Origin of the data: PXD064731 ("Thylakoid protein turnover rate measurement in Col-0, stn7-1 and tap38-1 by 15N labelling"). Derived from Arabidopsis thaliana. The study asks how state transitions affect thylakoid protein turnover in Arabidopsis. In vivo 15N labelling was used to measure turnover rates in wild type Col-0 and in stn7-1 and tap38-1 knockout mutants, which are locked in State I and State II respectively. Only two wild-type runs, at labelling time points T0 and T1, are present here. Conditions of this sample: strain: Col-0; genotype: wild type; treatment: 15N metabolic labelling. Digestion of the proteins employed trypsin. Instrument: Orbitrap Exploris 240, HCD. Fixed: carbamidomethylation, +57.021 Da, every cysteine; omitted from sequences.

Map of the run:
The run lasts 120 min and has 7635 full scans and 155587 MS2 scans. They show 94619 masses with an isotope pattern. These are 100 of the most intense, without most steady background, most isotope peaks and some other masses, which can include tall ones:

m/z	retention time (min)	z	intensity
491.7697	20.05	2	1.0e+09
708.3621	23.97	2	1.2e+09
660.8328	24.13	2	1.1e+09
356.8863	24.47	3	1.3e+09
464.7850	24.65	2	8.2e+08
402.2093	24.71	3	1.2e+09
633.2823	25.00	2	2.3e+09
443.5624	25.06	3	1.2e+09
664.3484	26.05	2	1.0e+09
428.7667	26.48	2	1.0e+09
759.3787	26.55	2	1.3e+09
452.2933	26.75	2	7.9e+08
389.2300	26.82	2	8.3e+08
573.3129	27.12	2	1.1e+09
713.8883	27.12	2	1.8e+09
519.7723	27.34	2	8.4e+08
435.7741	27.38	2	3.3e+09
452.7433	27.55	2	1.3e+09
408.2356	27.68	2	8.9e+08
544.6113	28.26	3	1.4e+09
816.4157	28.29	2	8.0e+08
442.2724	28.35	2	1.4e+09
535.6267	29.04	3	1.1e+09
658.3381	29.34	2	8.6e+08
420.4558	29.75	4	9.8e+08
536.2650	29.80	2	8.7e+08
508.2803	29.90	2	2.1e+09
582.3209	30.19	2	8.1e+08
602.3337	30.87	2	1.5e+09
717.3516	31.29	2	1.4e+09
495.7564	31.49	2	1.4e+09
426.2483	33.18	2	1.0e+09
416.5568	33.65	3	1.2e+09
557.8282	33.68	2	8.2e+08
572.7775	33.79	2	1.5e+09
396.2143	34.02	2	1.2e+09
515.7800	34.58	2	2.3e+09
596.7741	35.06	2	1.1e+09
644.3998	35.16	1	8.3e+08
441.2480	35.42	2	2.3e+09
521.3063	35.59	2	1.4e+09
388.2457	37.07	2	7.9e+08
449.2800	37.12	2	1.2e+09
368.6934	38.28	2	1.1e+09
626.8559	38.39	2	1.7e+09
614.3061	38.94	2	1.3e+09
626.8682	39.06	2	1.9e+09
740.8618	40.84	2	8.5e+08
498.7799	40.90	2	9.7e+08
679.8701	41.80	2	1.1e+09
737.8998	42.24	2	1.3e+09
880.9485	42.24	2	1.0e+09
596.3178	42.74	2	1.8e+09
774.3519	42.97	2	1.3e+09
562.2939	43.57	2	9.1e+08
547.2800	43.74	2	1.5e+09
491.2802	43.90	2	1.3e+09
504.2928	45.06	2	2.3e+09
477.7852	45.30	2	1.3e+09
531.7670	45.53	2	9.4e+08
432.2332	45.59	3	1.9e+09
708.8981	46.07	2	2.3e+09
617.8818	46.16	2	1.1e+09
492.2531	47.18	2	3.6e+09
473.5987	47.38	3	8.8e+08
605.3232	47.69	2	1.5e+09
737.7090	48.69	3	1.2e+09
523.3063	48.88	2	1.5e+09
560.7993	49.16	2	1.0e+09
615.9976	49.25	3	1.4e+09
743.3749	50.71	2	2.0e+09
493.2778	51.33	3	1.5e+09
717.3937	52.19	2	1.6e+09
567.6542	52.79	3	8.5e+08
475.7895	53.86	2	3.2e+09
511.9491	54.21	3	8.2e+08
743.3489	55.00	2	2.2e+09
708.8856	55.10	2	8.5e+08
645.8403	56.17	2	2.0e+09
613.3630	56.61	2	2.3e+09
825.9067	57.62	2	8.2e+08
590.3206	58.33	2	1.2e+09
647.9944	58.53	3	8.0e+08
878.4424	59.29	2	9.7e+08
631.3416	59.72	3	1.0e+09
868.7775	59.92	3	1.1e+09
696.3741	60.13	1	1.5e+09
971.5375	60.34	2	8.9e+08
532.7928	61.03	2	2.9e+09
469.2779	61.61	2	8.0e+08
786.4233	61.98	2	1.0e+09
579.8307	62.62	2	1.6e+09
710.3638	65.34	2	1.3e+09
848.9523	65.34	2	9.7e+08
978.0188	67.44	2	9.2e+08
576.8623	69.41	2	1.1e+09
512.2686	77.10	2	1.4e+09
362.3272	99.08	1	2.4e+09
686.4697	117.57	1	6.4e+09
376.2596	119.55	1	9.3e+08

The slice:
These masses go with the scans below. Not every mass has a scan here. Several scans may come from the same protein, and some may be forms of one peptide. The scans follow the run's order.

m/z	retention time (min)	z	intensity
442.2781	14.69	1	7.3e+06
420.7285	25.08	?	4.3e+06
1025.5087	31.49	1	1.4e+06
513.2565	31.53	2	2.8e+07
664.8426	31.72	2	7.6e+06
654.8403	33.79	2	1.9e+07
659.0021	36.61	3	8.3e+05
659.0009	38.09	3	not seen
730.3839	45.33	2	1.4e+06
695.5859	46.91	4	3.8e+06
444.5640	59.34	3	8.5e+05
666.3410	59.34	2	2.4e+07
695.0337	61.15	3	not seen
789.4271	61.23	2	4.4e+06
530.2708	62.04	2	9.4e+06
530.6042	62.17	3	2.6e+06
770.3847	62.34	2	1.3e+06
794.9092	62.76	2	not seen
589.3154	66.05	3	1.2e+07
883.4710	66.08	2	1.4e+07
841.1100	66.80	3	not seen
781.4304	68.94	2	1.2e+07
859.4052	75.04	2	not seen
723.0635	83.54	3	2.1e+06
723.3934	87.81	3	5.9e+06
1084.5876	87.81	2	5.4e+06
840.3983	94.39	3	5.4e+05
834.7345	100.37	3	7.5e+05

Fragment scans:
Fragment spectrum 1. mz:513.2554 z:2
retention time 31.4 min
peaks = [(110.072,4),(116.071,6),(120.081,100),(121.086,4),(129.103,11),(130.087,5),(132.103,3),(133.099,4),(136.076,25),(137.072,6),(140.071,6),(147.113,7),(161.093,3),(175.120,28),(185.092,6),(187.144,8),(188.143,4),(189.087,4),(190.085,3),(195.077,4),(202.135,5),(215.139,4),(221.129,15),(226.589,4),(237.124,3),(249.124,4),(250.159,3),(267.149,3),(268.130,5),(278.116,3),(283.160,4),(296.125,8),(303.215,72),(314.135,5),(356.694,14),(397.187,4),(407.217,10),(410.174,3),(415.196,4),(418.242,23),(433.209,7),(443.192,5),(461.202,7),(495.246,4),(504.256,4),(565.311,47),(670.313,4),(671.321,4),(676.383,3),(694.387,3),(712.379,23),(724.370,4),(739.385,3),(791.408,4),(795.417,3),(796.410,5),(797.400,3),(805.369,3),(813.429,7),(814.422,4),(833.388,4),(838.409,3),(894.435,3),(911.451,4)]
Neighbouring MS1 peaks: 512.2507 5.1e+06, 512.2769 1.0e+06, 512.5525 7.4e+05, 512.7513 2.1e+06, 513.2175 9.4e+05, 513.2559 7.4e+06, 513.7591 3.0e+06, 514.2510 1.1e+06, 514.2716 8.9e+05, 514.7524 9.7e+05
Likeliest peptide: [Gln->pyro-Glu]-QTTFFDKR [99%]
Source protein: NAD(P)H-quinone oxidoreductase subunit 5, chloroplastic (ndhF, P56752)
Annotation: {"120.081": "Imm-F", "175.120": "y1", "185.092": "a2", "195.077": "b2-H2O", "221.129": "int(TF-CO)", "249.124": "int(TF)", "283.160": "y4(2+)", "296.125": "b3-H2O", "303.215": "y2", "314.135": "b3", "356.694": "y5(2+)", "407.217": "y6(2+)", "410.174": "int(FFD)", "418.242": "y3", "433.209": "a4", "443.192": "b4-H2O", "461.202": "b4", "504.256": "prec-H2O(2+)", "565.311": "y4", "712.379": "y5", "795.417": "y6-H2O", "813.429": "y6", "833.388": "b7-H2O"}

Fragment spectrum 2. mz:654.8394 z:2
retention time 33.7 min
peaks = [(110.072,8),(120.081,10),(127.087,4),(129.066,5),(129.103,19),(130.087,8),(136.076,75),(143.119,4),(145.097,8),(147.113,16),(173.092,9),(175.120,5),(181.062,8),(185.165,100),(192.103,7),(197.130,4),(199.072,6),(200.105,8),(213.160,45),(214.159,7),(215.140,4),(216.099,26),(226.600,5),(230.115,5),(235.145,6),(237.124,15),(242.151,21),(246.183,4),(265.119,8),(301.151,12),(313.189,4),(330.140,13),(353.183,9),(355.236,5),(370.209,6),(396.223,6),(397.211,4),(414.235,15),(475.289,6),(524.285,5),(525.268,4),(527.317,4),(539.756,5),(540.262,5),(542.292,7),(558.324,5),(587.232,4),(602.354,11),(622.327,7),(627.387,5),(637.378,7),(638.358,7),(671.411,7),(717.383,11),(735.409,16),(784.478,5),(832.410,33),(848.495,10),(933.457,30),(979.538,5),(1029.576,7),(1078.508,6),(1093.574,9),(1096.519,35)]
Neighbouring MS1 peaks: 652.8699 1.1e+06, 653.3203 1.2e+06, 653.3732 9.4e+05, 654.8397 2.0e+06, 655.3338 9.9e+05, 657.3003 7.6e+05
Likeliest peptide: SQNMILM[Oxidation]GGLTK [99%]
Source protein: NAD(P)H-quinone oxidoreductase subunit 5, chloroplastic (ndhF, P56752)
Annotation: {"129.103": "y1-H2O", "130.087": "y1-NH3", "147.113": "y1", "199.072": "b2-NH3", "216.099": "b2", "330.140": "b3", "475.289": "y5", "558.324": "y6-CH4SO", "622.327": "y6", "671.411": "y7-CH4SO", "735.409": "y7", "848.495": "y8", "979.538": "y9", "1029.576": "y10-CH4SO", "1093.574": "y10"}

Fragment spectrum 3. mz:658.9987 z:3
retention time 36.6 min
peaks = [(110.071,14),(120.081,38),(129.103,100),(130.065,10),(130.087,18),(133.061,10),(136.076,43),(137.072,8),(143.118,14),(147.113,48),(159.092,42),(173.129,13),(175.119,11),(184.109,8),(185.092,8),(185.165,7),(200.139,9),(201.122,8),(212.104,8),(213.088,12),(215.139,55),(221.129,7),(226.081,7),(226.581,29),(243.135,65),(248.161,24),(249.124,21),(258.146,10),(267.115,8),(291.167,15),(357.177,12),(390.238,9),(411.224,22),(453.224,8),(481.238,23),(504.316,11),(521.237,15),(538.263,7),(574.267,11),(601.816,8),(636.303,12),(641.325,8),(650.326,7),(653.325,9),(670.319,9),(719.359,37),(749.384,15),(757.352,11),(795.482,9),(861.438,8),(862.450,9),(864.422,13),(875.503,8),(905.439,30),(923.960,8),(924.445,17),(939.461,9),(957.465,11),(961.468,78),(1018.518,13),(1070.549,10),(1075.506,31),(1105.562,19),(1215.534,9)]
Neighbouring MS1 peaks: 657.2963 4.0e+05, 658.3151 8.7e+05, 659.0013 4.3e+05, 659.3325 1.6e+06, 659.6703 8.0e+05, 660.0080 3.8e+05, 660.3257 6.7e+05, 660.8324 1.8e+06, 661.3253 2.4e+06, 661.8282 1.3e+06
Likeliest peptide: KSGSFYSLSLWGKEEEK [99%]
Source protein: NAD(P)H-quinone oxidoreductase subunit 5, chloroplastic (ndhF, P56752)
Annotation: {"120.081": "Imm-F", "129.103": "y1-H2O", "130.087": "y1-NH3", "136.076": "Imm-Y", "147.113": "y1", "159.092": "Imm-W", "258.146": "y2-H2O", "453.224": "y7(2+)", "653.325": "y11(2+)", "670.319": "b6", "719.359": "y6", "757.352": "b7", "905.439": "y7", "923.960": "y16(2+)", "939.461": "b9-H2O", "957.465": "b9", "1018.518": "y8", "1070.549": "b10", "1105.562": "y9"}
Probably co-isolated: LENPDLDMVSGK (2+), giving b2 243.135, y3 291.167, b3 357.177, y4 390.238, y6 636.303, y7 749.384, y9 961.468, y10 1075.506

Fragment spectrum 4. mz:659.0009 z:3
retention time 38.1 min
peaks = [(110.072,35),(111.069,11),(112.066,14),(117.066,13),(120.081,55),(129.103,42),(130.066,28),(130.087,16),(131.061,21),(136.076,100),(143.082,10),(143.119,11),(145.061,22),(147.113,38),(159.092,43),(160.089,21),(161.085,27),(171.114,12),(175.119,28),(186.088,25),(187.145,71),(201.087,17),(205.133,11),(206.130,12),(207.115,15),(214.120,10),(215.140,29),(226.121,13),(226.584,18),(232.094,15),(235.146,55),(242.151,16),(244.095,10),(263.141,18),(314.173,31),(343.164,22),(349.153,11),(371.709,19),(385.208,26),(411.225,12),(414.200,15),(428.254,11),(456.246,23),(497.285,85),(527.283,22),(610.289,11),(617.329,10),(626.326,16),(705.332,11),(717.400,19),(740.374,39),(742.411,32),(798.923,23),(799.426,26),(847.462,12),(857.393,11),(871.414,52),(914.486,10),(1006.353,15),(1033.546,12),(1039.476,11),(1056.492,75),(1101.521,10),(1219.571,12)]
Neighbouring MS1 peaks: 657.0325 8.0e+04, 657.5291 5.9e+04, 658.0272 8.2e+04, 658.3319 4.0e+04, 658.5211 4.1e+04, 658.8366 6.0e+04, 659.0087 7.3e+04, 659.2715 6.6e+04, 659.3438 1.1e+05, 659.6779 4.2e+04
Likeliest peptide: SGSFYSLSLWGKEEEKK [90%]
Source protein: NAD(P)H-quinone oxidoreductase subunit 5, chloroplastic (ndhF, P56752)
Annotation: {"117.066": "a2", "120.081": "Imm-F", "129.103": "y1-H2O", "130.087": "y1-NH3", "136.076": "Imm-Y", "145.061": "b2", "147.113": "y1", "159.092": "Imm-W", "232.094": "b3", "617.329": "y10(2+)", "798.923": "y13(2+)", "799.426": "y13(2+)+i", "847.462": "y7", "1033.546": "y8"}

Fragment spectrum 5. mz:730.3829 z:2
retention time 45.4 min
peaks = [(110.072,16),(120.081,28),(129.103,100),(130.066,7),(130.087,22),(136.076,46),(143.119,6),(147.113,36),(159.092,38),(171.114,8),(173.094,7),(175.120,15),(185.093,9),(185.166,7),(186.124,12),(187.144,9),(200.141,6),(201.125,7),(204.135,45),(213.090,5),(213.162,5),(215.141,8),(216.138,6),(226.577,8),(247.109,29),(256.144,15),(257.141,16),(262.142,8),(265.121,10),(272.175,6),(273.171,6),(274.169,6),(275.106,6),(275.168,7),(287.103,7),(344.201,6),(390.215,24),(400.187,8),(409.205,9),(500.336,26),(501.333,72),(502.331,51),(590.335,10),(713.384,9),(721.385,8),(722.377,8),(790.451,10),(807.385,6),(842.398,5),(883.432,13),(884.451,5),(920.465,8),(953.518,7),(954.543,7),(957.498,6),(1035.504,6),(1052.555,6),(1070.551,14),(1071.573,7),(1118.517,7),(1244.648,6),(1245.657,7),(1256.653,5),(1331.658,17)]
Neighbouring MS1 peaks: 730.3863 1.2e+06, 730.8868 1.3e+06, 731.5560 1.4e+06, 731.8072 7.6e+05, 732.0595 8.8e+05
Against scan 3, the neutral mass is about 515.22 Da lighter. Recurring here: scan 3's b10 and y1. Moved by the same mass: scan 3's y6 to 204.135 (y2 here), y7 to 390.215 (y3 here), y9 to 590.335 (y5 here).
Likeliest peptide: KSGSFYSLSLWGK [99%]
Source protein: NAD(P)H-quinone oxidoreductase subunit 5, chloroplastic (ndhF, P56752)
Annotation: {"120.081": "Imm-F", "129.103": "y1-H2O", "130.087": "y1-NH3", "136.076": "Imm-Y", "147.113": "y1", "159.092": "Imm-W", "186.124": "y2-H2O", "204.135": "y2", "216.138": "b2", "390.215": "y3", "590.335": "y5", "721.385": "prec-H2O(2+)", "790.451": "y7", "953.518": "y8", "1052.555": "b10-H2O", "1070.551": "b10", "1244.648": "y11", "1245.657": "y11+i", "1256.653": "b11", "1331.658": "y12"}

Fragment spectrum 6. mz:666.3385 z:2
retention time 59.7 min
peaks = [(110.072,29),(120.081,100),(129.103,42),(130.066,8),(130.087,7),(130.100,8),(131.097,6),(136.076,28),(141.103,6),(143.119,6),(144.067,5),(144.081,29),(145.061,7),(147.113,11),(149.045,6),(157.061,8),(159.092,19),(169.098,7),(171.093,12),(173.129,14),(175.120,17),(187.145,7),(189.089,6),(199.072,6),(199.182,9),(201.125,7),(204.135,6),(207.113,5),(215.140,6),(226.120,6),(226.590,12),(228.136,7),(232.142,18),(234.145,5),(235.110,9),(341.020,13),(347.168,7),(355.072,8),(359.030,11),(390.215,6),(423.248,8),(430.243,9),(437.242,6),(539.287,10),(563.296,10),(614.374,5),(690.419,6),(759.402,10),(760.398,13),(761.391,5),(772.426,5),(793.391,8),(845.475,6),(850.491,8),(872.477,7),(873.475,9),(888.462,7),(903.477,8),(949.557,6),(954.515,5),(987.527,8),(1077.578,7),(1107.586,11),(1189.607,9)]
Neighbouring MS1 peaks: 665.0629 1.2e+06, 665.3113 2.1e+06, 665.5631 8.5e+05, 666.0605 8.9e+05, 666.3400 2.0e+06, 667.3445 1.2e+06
Against scan 5, the neutral mass is about 128.09 Da lighter. Shared peaks include that scan's y1, y2 and y3.
Likeliest peptide: SGSFYSLSLWGK [90%]
Source protein: NAD(P)H-quinone oxidoreductase subunit 5, chloroplastic (ndhF, P56752)
Annotation: {"120.081": "Imm-F", "129.103": "y1-H2O", "130.087": "y1-NH3", "136.076": "Imm-Y", "145.061": "b2", "147.113": "y1", "159.092": "Imm-W", "204.135": "y2", "390.215": "y3", "772.426": "y7-H2O"}

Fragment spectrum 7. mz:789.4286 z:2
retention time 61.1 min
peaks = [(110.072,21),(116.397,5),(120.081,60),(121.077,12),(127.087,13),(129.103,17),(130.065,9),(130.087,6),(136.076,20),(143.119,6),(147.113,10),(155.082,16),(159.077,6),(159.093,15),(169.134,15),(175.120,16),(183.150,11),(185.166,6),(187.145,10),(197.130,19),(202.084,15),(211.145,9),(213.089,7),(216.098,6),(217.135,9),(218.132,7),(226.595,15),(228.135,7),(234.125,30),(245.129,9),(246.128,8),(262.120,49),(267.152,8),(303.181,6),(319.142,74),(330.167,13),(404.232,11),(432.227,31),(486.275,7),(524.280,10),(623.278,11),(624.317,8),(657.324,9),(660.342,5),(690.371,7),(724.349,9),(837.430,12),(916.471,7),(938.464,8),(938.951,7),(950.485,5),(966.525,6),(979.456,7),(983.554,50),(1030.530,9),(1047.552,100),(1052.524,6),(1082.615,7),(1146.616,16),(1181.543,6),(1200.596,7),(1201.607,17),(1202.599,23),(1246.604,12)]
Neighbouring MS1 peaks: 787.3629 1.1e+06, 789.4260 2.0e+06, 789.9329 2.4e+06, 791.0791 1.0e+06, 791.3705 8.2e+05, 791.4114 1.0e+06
Likeliest peptide: NFGLVPLLTM[Oxidation]NNTK [99%]
Source protein: NAD(P)H-quinone oxidoreductase subunit 5, chloroplastic (ndhF, P56752)
Annotation: {"120.081": "Imm-F", "129.103": "y1-H2O", "130.087": "y1-NH3", "147.113": "y1", "169.134": "int(VP-CO)", "183.150": "int(PL-CO)", "197.130": "int(VP)", "211.145": "int(PL)", "216.098": "int(NT)", "234.125": "a2", "262.120": "b2", "319.142": "b3", "404.232": "a4", "432.227": "b4", "524.280": "y9(2+)", "623.278": "y5", "950.485": "y8", "983.554": "y9-CH4SO", "1030.530": "y9-NH3", "1047.552": "y9", "1082.615": "y10-CH4SO", "1146.616": "y10"}

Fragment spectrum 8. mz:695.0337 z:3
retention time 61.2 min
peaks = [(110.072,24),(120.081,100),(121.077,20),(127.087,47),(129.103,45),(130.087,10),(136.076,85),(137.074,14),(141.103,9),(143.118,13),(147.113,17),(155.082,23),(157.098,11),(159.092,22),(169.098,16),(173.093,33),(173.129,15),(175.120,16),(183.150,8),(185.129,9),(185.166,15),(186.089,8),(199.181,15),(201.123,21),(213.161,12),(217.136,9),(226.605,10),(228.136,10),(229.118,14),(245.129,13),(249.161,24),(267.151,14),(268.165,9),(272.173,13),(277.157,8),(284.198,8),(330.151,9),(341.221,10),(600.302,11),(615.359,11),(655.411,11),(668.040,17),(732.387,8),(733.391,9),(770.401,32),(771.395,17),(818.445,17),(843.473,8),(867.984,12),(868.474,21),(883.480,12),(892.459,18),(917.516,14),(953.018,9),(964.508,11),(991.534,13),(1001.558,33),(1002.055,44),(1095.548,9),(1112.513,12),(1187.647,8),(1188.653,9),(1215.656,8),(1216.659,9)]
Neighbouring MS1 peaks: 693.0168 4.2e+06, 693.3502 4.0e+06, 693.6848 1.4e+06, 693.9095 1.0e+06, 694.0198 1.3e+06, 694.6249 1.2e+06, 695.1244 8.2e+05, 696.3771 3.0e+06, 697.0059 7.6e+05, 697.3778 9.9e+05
Likeliest peptide: GPSSEALHLGHLIPFMFTK via the M+1 peak [50%]; else IHMHTLLEQFGRETSRK [10%]
More than one peptide fits the precursor and some of the fragments.
Source protein: Tryptophan--tRNA ligase, cytoplasmic (At3g04600, Q9SR15), if the peptide is right
Annotation, assuming the first: {"110.072": "Imm-H", "120.081": "Imm-F", "127.087": "a2", "129.103": "y1-H2O", "130.087": "y1-NH3", "147.113": "y1", "155.082": "b2", "600.302": "b12(2+)", "770.401": "y6", "868.474": "y15-H2O(2+)", "883.480": "y7", "892.459": "b9", "964.508": "y17(2+)"}

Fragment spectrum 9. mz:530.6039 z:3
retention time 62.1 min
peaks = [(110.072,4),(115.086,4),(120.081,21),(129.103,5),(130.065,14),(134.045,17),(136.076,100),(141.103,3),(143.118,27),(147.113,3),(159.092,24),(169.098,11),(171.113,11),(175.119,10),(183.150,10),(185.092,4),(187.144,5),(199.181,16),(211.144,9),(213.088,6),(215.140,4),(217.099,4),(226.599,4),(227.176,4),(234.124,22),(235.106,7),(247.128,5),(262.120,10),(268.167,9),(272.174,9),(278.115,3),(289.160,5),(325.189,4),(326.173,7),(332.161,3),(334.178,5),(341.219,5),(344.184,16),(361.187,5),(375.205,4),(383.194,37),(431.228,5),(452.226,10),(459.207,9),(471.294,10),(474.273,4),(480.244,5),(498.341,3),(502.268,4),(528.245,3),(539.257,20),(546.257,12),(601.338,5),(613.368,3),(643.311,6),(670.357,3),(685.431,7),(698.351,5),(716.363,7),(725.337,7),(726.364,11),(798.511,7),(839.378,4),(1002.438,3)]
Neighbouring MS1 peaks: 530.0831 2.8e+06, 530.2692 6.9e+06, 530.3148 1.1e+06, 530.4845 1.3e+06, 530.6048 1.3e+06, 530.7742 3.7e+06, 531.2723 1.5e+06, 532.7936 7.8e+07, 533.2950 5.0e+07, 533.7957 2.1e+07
Likeliest peptide: LINFVYNWSYNR via the M+1 peak [99%]
Source protein: NAD(P)H-quinone oxidoreductase subunit 5, chloroplastic (ndhF, P56752)
Annotation: {"120.081": "Imm-F", "136.076": "Imm-Y", "159.092": "Imm-W", "175.119": "y1", "199.181": "a2", "227.176": "b2", "289.160": "y2", "341.219": "b3", "361.187": "int(NFV)", "375.205": "int(INF)", "452.226": "y3", "474.273": "int(INFV)", "539.257": "y4", "725.337": "y5", "839.378": "y6", "1002.438": "y7"}

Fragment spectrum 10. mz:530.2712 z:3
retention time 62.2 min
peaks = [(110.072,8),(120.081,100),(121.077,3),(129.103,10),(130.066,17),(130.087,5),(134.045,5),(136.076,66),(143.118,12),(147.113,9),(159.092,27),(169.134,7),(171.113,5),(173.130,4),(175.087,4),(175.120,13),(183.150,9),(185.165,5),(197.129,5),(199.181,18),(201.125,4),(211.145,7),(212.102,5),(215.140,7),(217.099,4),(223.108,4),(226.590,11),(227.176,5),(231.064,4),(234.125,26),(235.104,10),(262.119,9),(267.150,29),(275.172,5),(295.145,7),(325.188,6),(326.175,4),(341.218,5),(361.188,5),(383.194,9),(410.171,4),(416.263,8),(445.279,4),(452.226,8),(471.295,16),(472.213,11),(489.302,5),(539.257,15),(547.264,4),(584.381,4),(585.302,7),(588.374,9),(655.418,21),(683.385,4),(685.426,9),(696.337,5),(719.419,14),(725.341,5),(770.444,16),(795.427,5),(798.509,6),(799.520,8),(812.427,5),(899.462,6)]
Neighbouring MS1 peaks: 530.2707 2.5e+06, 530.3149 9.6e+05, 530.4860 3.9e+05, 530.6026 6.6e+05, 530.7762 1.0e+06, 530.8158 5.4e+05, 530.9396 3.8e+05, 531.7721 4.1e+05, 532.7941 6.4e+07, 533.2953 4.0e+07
Likeliest peptide: LINFVYNWSYNR [99%]
Source protein: NAD(P)H-quinone oxidoreductase subunit 5, chloroplastic (ndhF, P56752)
Annotation: {"120.081": "Imm-F", "136.076": "Imm-Y", "159.092": "Imm-W", "175.120": "y1", "199.181": "a2", "227.176": "b2", "341.218": "b3", "361.188": "int(NFV)", "452.226": "y3", "539.257": "y4", "725.341": "y5"}
Probably co-isolated: NFLTLPNIK (2+), giving y1 147.113, b2 262.119, y4 471.295, y5 584.381, y6 685.426, y7 798.509

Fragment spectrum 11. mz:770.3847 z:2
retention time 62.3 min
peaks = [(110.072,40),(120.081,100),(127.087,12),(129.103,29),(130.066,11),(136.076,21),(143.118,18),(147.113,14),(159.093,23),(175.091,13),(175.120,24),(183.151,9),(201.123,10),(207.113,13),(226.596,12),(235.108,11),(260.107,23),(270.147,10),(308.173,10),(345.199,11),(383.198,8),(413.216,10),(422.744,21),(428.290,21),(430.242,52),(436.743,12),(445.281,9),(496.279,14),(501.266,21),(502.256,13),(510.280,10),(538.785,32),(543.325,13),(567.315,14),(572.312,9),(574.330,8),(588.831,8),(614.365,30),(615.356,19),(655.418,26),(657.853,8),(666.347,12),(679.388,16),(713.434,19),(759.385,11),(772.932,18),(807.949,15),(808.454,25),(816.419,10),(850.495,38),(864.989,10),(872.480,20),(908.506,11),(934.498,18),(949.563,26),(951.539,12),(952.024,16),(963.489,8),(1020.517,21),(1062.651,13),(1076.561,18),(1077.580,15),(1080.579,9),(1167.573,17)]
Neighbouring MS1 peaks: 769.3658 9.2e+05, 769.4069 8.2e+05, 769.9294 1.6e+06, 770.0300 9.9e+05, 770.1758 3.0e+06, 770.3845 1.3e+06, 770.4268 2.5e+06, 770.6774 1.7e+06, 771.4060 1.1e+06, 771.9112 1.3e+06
Likeliest peptide: AMGIFGFSGEDPIAK [99%]
Source protein: Tryptophan--tRNA ligase, cytoplasmic (At3g04600, Q9SR15)
Annotation: {"120.081": "Imm-F", "129.103": "y1-H2O", "147.113": "y1", "175.091": "a2", "201.123": "y2-NH3", "260.107": "b3", "428.290": "y4", "502.256": "b5-H2O", "543.325": "y5", "816.419": "y8", "963.489": "y9", "1020.517": "y10", "1167.573": "y11"}

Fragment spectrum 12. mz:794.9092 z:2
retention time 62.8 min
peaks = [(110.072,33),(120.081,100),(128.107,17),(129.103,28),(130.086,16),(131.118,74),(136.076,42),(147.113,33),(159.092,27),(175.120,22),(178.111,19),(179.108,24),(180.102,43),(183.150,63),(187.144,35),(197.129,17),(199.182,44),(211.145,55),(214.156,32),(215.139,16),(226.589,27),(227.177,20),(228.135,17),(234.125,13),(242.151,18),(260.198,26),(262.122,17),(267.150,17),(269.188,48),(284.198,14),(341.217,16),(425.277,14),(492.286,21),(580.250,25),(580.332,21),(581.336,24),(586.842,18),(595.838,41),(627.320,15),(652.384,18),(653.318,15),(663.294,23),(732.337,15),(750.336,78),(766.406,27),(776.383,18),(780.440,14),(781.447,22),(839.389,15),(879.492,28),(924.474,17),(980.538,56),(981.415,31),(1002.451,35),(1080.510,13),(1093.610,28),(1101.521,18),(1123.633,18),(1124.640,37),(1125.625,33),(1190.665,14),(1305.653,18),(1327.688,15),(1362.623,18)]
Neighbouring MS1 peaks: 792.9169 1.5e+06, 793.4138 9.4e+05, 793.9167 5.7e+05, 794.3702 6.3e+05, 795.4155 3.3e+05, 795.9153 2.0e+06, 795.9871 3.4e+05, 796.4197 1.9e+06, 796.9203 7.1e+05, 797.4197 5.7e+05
The same neutral mass as scan 10, in a different charge state. Shared peaks include scan 10's b2, b3 and y1.
Likeliest peptide: LINFVYNWSYNR [99%]
Source protein: NAD(P)H-quinone oxidoreductase subunit 5, chloroplastic (ndhF, P56752)
Annotation: {"120.081": "Imm-F", "136.076": "Imm-Y", "159.092": "Imm-W", "175.120": "y1", "199.182": "a2", "227.177": "b2", "341.217": "b3", "839.389": "y6", "1002.451": "y7", "1101.521": "y8", "1362.623": "y10"}

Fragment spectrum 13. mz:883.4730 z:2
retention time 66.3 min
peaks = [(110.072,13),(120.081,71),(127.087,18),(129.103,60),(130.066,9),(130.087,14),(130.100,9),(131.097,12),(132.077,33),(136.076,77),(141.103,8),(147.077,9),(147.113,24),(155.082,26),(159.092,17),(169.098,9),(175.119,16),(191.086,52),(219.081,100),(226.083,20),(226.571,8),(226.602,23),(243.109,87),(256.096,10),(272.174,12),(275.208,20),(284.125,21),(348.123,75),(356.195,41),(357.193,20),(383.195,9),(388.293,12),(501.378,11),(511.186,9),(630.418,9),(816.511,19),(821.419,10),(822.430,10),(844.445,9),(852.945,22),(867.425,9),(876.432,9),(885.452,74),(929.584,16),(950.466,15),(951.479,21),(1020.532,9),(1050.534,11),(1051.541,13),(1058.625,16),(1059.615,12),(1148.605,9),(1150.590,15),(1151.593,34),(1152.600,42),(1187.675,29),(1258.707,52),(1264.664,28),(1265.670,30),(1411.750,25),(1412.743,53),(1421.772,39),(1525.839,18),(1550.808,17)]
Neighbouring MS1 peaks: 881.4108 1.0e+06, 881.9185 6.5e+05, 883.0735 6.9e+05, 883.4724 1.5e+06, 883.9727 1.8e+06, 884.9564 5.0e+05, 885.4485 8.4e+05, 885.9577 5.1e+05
Likeliest peptide: NQIFITVENFGLNTR [90%]
Source protein: NAD(P)H-quinone oxidoreductase subunit 5, chloroplastic (ndhF, P56752)
Annotation: {"120.081": "Imm-F", "175.119": "y1", "226.083": "b2-NH3", "243.109": "b2", "356.195": "b3", "821.419": "y7", "950.466": "y8", "1150.590": "y10"}

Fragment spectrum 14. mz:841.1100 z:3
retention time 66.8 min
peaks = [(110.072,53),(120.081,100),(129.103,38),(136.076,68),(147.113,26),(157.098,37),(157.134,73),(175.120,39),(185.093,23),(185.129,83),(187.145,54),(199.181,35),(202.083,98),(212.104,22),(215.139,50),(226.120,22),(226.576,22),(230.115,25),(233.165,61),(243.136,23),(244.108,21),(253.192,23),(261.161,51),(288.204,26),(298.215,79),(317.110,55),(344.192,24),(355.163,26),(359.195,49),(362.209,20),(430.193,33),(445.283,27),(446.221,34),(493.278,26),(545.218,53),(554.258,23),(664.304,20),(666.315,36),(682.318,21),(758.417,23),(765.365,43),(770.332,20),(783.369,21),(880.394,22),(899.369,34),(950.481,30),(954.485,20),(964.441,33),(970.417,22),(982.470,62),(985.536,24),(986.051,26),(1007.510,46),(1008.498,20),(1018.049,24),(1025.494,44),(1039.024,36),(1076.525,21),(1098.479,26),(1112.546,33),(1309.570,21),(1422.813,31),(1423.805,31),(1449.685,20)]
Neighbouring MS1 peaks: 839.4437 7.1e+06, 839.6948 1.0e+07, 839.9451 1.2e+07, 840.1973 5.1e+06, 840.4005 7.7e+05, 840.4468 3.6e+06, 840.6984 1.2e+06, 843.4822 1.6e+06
Likeliest peptide: ALLFLGSGSIIHSM[Oxidation]EAIVGYSPDK [90%]
Source protein: NAD(P)H-quinone oxidoreductase subunit 5, chloroplastic (ndhF, P56752)
Annotation: {"110.072": "Imm-H", "120.081": "Imm-F", "129.103": "y1-H2O", "136.076": "Imm-Y", "147.113": "y1", "157.134": "a2", "185.129": "b2", "202.083": "int(GSG)", "298.215": "b3", "359.195": "y3", "445.283": "b4", "446.221": "y4", "666.315": "y6", "765.365": "y7", "950.481": "y19-CH4SO(2+)", "982.470": "y19(2+)", "1039.024": "y20(2+)", "1112.546": "y21(2+)", "1449.685": "y13"}

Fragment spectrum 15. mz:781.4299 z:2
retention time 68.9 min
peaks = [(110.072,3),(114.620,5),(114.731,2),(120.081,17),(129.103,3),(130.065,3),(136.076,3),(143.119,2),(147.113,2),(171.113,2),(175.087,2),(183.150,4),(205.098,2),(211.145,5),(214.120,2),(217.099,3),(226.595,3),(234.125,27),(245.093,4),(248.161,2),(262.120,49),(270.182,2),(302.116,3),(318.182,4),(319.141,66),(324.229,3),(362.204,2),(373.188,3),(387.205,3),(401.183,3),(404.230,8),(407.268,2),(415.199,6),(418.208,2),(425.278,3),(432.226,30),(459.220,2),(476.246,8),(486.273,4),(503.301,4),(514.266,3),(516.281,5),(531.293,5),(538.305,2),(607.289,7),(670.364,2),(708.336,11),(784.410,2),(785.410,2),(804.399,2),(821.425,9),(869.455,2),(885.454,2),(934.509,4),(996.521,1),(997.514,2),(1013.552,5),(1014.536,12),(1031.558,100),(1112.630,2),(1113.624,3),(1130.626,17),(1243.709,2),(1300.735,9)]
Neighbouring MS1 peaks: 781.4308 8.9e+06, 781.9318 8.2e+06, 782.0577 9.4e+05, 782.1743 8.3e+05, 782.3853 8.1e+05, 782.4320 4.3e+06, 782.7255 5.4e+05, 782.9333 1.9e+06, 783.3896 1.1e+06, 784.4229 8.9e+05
Compared with scan 7, this peptide measures about 16.00 Da lighter. Shared peaks include scan 7's b2, b3, b4 and y1. Moved by the same mass, divided by the ion's charge: that scan's y5 to 607.289, y8 to 934.509, y9 to 1031.558, y9(2+) to 516.281, y10 to 1130.626.
Likeliest peptide: NFGLVPLLTMNNTK [99%]
Source protein: NAD(P)H-quinone oxidoreductase subunit 5, chloroplastic (ndhF, P56752)
Annotation: {"120.081": "Imm-F", "129.103": "y1-H2O", "143.119": "int(GL-CO)", "147.113": "y1", "171.113": "int(GL)", "183.150": "int(PL-CO)", "205.098": "int(FG)", "211.145": "int(PL)", "234.125": "a2", "245.093": "b2-NH3", "248.161": "y2", "262.120": "b2", "270.182": "int(GLV)", "302.116": "b3-NH3", "318.182": "int(FGL)", "319.141": "b3", "324.229": "int(PLL)", "362.204": "y3", "404.230": "a4", "415.199": "b4-NH3", "425.278": "int(PLLT)", "432.226": "b4", "459.220": "y4-NH3", "476.246": "y4", "503.301": "a5", "514.266": "b5-NH3", "516.281": "y9(2+)", "531.293": "b5", "607.289": "y5", "670.364": "int(PLLTMN)", "708.336": "y6", "804.399": "y7-NH3", "821.425": "y7", "934.509": "y8", "1013.552": "y9-H2O", "1014.536": "y9-NH3", "1031.558": "y9", "1130.626": "y10", "1243.709": "y11", "1300.735": "y12"}

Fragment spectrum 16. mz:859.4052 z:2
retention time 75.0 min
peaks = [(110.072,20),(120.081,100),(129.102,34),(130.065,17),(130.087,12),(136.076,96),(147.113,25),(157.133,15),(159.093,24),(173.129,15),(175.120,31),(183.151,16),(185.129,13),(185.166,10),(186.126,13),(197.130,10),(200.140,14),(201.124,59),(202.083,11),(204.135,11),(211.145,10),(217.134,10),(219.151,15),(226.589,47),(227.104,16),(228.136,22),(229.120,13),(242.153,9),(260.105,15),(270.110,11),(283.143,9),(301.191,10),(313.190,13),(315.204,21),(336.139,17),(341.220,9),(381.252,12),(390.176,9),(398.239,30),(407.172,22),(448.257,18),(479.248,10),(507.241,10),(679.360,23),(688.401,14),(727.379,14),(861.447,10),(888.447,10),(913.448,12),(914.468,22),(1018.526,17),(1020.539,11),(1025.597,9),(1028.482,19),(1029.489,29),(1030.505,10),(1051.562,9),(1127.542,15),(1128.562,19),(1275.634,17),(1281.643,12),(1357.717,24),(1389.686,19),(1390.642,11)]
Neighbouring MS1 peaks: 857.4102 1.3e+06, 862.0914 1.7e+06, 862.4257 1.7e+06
Likeliest peptide: NSQNFVDWYEFLR [99%]
Source protein: NAD(P)H-quinone oxidoreductase subunit 5, chloroplastic (ndhF, P56752)
Annotation: {"120.081": "Imm-F", "136.076": "Imm-Y", "159.093": "Imm-W", "175.120": "y1", "202.083": "b2", "390.176": "int(QNF)", "727.379": "y5", "913.448": "y6", "1028.482": "y7", "1127.542": "y8"}

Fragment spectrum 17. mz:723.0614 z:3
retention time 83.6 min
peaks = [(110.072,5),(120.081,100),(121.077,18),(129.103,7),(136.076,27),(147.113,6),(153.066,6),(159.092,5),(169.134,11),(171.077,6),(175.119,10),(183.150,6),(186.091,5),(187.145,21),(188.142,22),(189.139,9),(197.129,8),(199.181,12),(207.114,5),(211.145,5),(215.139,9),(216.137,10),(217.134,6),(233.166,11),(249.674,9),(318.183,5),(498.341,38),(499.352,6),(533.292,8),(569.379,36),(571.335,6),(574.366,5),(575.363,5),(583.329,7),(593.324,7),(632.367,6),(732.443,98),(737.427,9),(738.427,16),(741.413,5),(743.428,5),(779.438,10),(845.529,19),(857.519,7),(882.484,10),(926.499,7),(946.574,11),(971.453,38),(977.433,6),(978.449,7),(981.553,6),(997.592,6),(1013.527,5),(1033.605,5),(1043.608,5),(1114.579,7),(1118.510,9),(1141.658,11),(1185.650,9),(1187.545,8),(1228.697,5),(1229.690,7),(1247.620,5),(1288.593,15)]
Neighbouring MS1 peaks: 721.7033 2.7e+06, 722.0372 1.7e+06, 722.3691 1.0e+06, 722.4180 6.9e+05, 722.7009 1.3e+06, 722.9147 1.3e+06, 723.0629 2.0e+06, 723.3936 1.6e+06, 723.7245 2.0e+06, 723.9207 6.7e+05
Likeliest peptide: IIDGITNGVGITSFFVGEVTK [90%]
Source protein: NAD(P)H-quinone oxidoreductase subunit 5, chloroplastic (ndhF, P56752)
Annotation: {"120.081": "Imm-F", "129.103": "y1-H2O", "147.113": "y1", "199.181": "a2", "533.292": "y5", "632.367": "y6", "779.438": "y7", "926.499": "y8", "1013.527": "y9", "1114.579": "y10"}

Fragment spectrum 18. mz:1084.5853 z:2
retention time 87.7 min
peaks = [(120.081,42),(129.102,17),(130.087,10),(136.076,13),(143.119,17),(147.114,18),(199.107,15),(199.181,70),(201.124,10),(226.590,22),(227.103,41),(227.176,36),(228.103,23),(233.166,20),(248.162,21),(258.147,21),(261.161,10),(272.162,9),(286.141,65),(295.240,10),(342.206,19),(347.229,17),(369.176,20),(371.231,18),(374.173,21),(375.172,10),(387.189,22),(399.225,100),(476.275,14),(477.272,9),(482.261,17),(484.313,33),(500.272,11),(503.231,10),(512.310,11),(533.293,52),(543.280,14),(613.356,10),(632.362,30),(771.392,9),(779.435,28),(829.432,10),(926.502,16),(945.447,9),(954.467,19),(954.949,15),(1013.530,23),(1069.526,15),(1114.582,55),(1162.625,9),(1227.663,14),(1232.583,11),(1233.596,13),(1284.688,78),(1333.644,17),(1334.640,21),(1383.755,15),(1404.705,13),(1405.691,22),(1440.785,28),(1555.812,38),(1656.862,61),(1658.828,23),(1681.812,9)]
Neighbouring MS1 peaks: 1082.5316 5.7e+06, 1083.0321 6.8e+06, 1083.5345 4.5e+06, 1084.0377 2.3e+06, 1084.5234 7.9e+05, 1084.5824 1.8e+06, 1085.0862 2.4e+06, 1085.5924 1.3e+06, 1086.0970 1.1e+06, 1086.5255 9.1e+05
Against scan 17, this peptide measures about 0.99 Da heavier. The peaks in common include that scan's y1, y5, y6, y7, y8, y9 and y10.
Likeliest peptide: IIDGITN[Deamidated]GVGITSFFVGEVTK [99%]
Source protein: NAD(P)H-quinone oxidoreductase subunit 5, chloroplastic (ndhF, P56752)
Annotation: {"120.081": "Imm-F", "129.102": "y1-H2O", "130.087": "y1-NH3", "147.114": "y1", "199.181": "a2", "201.124": "int(VT)", "227.176": "b2", "248.162": "y2", "272.162": "int(GIT)", "286.141": "int(IDG)", "342.206": "b3", "347.229": "y3", "371.231": "a4", "387.189": "int(DGIT)", "399.225": "b4", "476.275": "y4", "484.313": "a5", "512.310": "b5", "533.293": "y5", "613.356": "b6", "632.362": "y6", "779.435": "y7", "926.502": "y8", "1013.530": "y9", "1114.582": "y10", "1227.663": "y11", "1284.688": "y12", "1383.755": "y13", "1440.785": "y14", "1555.812": "y15", "1656.862": "y16"}

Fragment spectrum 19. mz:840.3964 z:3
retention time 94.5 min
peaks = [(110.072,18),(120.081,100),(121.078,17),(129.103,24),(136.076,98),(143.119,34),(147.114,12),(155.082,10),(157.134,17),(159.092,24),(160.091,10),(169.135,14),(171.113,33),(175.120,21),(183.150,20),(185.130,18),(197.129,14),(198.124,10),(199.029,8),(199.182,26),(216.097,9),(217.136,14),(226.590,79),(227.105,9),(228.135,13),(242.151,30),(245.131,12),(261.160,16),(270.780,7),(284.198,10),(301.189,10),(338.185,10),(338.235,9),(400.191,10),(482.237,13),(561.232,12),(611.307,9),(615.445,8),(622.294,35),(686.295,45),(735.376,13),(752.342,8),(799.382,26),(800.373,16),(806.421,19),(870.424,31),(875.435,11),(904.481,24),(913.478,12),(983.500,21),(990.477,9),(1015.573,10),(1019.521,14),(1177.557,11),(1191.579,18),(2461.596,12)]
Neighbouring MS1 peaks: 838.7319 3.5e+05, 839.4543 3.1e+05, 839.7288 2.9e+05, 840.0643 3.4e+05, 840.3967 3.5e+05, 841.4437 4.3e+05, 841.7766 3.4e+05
Likeliest peptide: GLAYSTMSQLGYMMLALGM[Oxidation]GSYR via the M+2 peak [85%]; else GLAYSTMSQ[Deamidated]LGYMMLALGM[Oxidation]GSYR via the M+1 peak [5%]
Deamidation and a 13C precursor both add about 1 Da.
Source protein: NAD(P)H-quinone oxidoreductase subunit 5, chloroplastic (ndhF, P56752)
Annotation, assuming the first: {"136.076": "Imm-Y", "143.119": "a2", "171.113": "b2", "175.120": "y1", "242.151": "b3", "338.185": "y2", "400.191": "y7(2+)", "482.237": "y4", "622.294": "y6-CH4SO", "686.295": "y6", "735.376": "y7-CH4SO", "799.382": "y7", "806.421": "y8-CH4SO", "870.424": "y8", "983.500": "y9"}

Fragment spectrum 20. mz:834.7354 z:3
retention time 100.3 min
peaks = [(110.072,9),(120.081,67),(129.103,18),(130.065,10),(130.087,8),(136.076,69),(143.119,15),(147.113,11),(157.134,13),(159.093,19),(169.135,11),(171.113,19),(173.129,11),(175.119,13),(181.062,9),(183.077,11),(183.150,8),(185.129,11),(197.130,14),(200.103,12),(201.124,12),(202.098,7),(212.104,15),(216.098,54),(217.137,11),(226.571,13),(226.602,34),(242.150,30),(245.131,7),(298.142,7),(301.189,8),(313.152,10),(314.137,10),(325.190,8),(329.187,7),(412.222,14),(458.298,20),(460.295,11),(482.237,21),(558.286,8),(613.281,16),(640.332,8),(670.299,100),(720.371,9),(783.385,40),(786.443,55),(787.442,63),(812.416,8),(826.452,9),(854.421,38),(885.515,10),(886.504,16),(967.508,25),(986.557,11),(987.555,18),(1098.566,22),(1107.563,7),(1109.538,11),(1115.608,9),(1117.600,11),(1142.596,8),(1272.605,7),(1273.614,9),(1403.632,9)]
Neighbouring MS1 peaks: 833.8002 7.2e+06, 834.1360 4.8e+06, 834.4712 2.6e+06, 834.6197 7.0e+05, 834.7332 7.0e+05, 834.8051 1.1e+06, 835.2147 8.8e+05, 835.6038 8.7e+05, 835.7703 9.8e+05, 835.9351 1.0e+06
Likeliest peptide: GLAYSTMSQLGYMMLALGMGSYR via the M+1 peak [99%]
Source protein: NAD(P)H-quinone oxidoreductase subunit 5, chloroplastic (ndhF, P56752)
Annotation: {"136.076": "Imm-Y", "143.119": "a2", "171.113": "b2", "175.119": "y1", "242.150": "b3", "298.142": "y5-H2O(2+)", "482.237": "y4", "613.281": "y5", "670.299": "y6", "783.385": "y7", "854.421": "y8", "967.508": "y9", "1109.538": "b11", "1272.605": "b12", "1273.614": "b12+i", "1403.632": "b13"}

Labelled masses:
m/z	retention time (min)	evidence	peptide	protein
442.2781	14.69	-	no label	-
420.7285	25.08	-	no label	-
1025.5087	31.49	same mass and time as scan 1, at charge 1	[Gln->pyro-Glu]-QTTFFDKR	ndhF
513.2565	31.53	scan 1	[Gln->pyro-Glu]-QTTFFDKR	ndhF
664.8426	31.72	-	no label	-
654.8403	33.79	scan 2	SQNMILM[Oxidation]GGLTK	ndhF
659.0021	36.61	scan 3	KSGSFYSLSLWGKEEEK	ndhF
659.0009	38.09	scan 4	SGSFYSLSLWGKEEEKK	ndhF
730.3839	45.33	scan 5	KSGSFYSLSLWGK	ndhF
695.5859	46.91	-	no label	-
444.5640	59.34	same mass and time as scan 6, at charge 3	SGSFYSLSLWGK	ndhF
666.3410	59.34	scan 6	SGSFYSLSLWGK	ndhF
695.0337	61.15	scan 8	GPSSEALHLGHLIPFMFTK via the M+1 peak (uncertain)	At3g04600, if the peptide is right
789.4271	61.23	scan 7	NFGLVPLLTM[Oxidation]NNTK	ndhF
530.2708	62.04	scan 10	LINFVYNWSYNR	ndhF
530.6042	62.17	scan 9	LINFVYNWSYNR via the M+1 peak	ndhF
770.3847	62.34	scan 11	AMGIFGFSGEDPIAK	At3g04600
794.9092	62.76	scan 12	LINFVYNWSYNR	ndhF
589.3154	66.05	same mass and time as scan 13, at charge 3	NQIFITVENFGLNTR	ndhF
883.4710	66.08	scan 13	NQIFITVENFGLNTR	ndhF
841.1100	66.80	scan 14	ALLFLGSGSIIHSM[Oxidation]EAIVGYSPDK	ndhF
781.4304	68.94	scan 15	NFGLVPLLTMNNTK	ndhF
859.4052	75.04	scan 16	NSQNFVDWYEFLR	ndhF
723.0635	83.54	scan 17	IIDGITNGVGITSFFVGEVTK	ndhF
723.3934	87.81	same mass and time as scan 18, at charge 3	IIDGITN[Deamidated]GVGITSFFVGEVTK	ndhF
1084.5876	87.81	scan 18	IIDGITN[Deamidated]GVGITSFFVGEVTK	ndhF
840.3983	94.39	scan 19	GLAYSTMSQLGYMMLALGM[Oxidation]GSYR via the M+2 peak	ndhF
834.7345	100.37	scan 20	GLAYSTMSQLGYMMLALGMGSYR via the M+1 peak	ndhF

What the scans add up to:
- Scans 1, 2, 3, 4, 5, 6, 7, 9, 10, 12, 13, 14, 15, 16, 17, 18, 19 and 20: 13 peptides of NAD(P)H-quinone oxidoreductase subunit 5, chloroplastic (ndhF, P56752). These scans cover residues 318-340, 354-389, 469-486, 490-503, 521-535, 592-604, 653-664 and 685-713 of its 746 residues.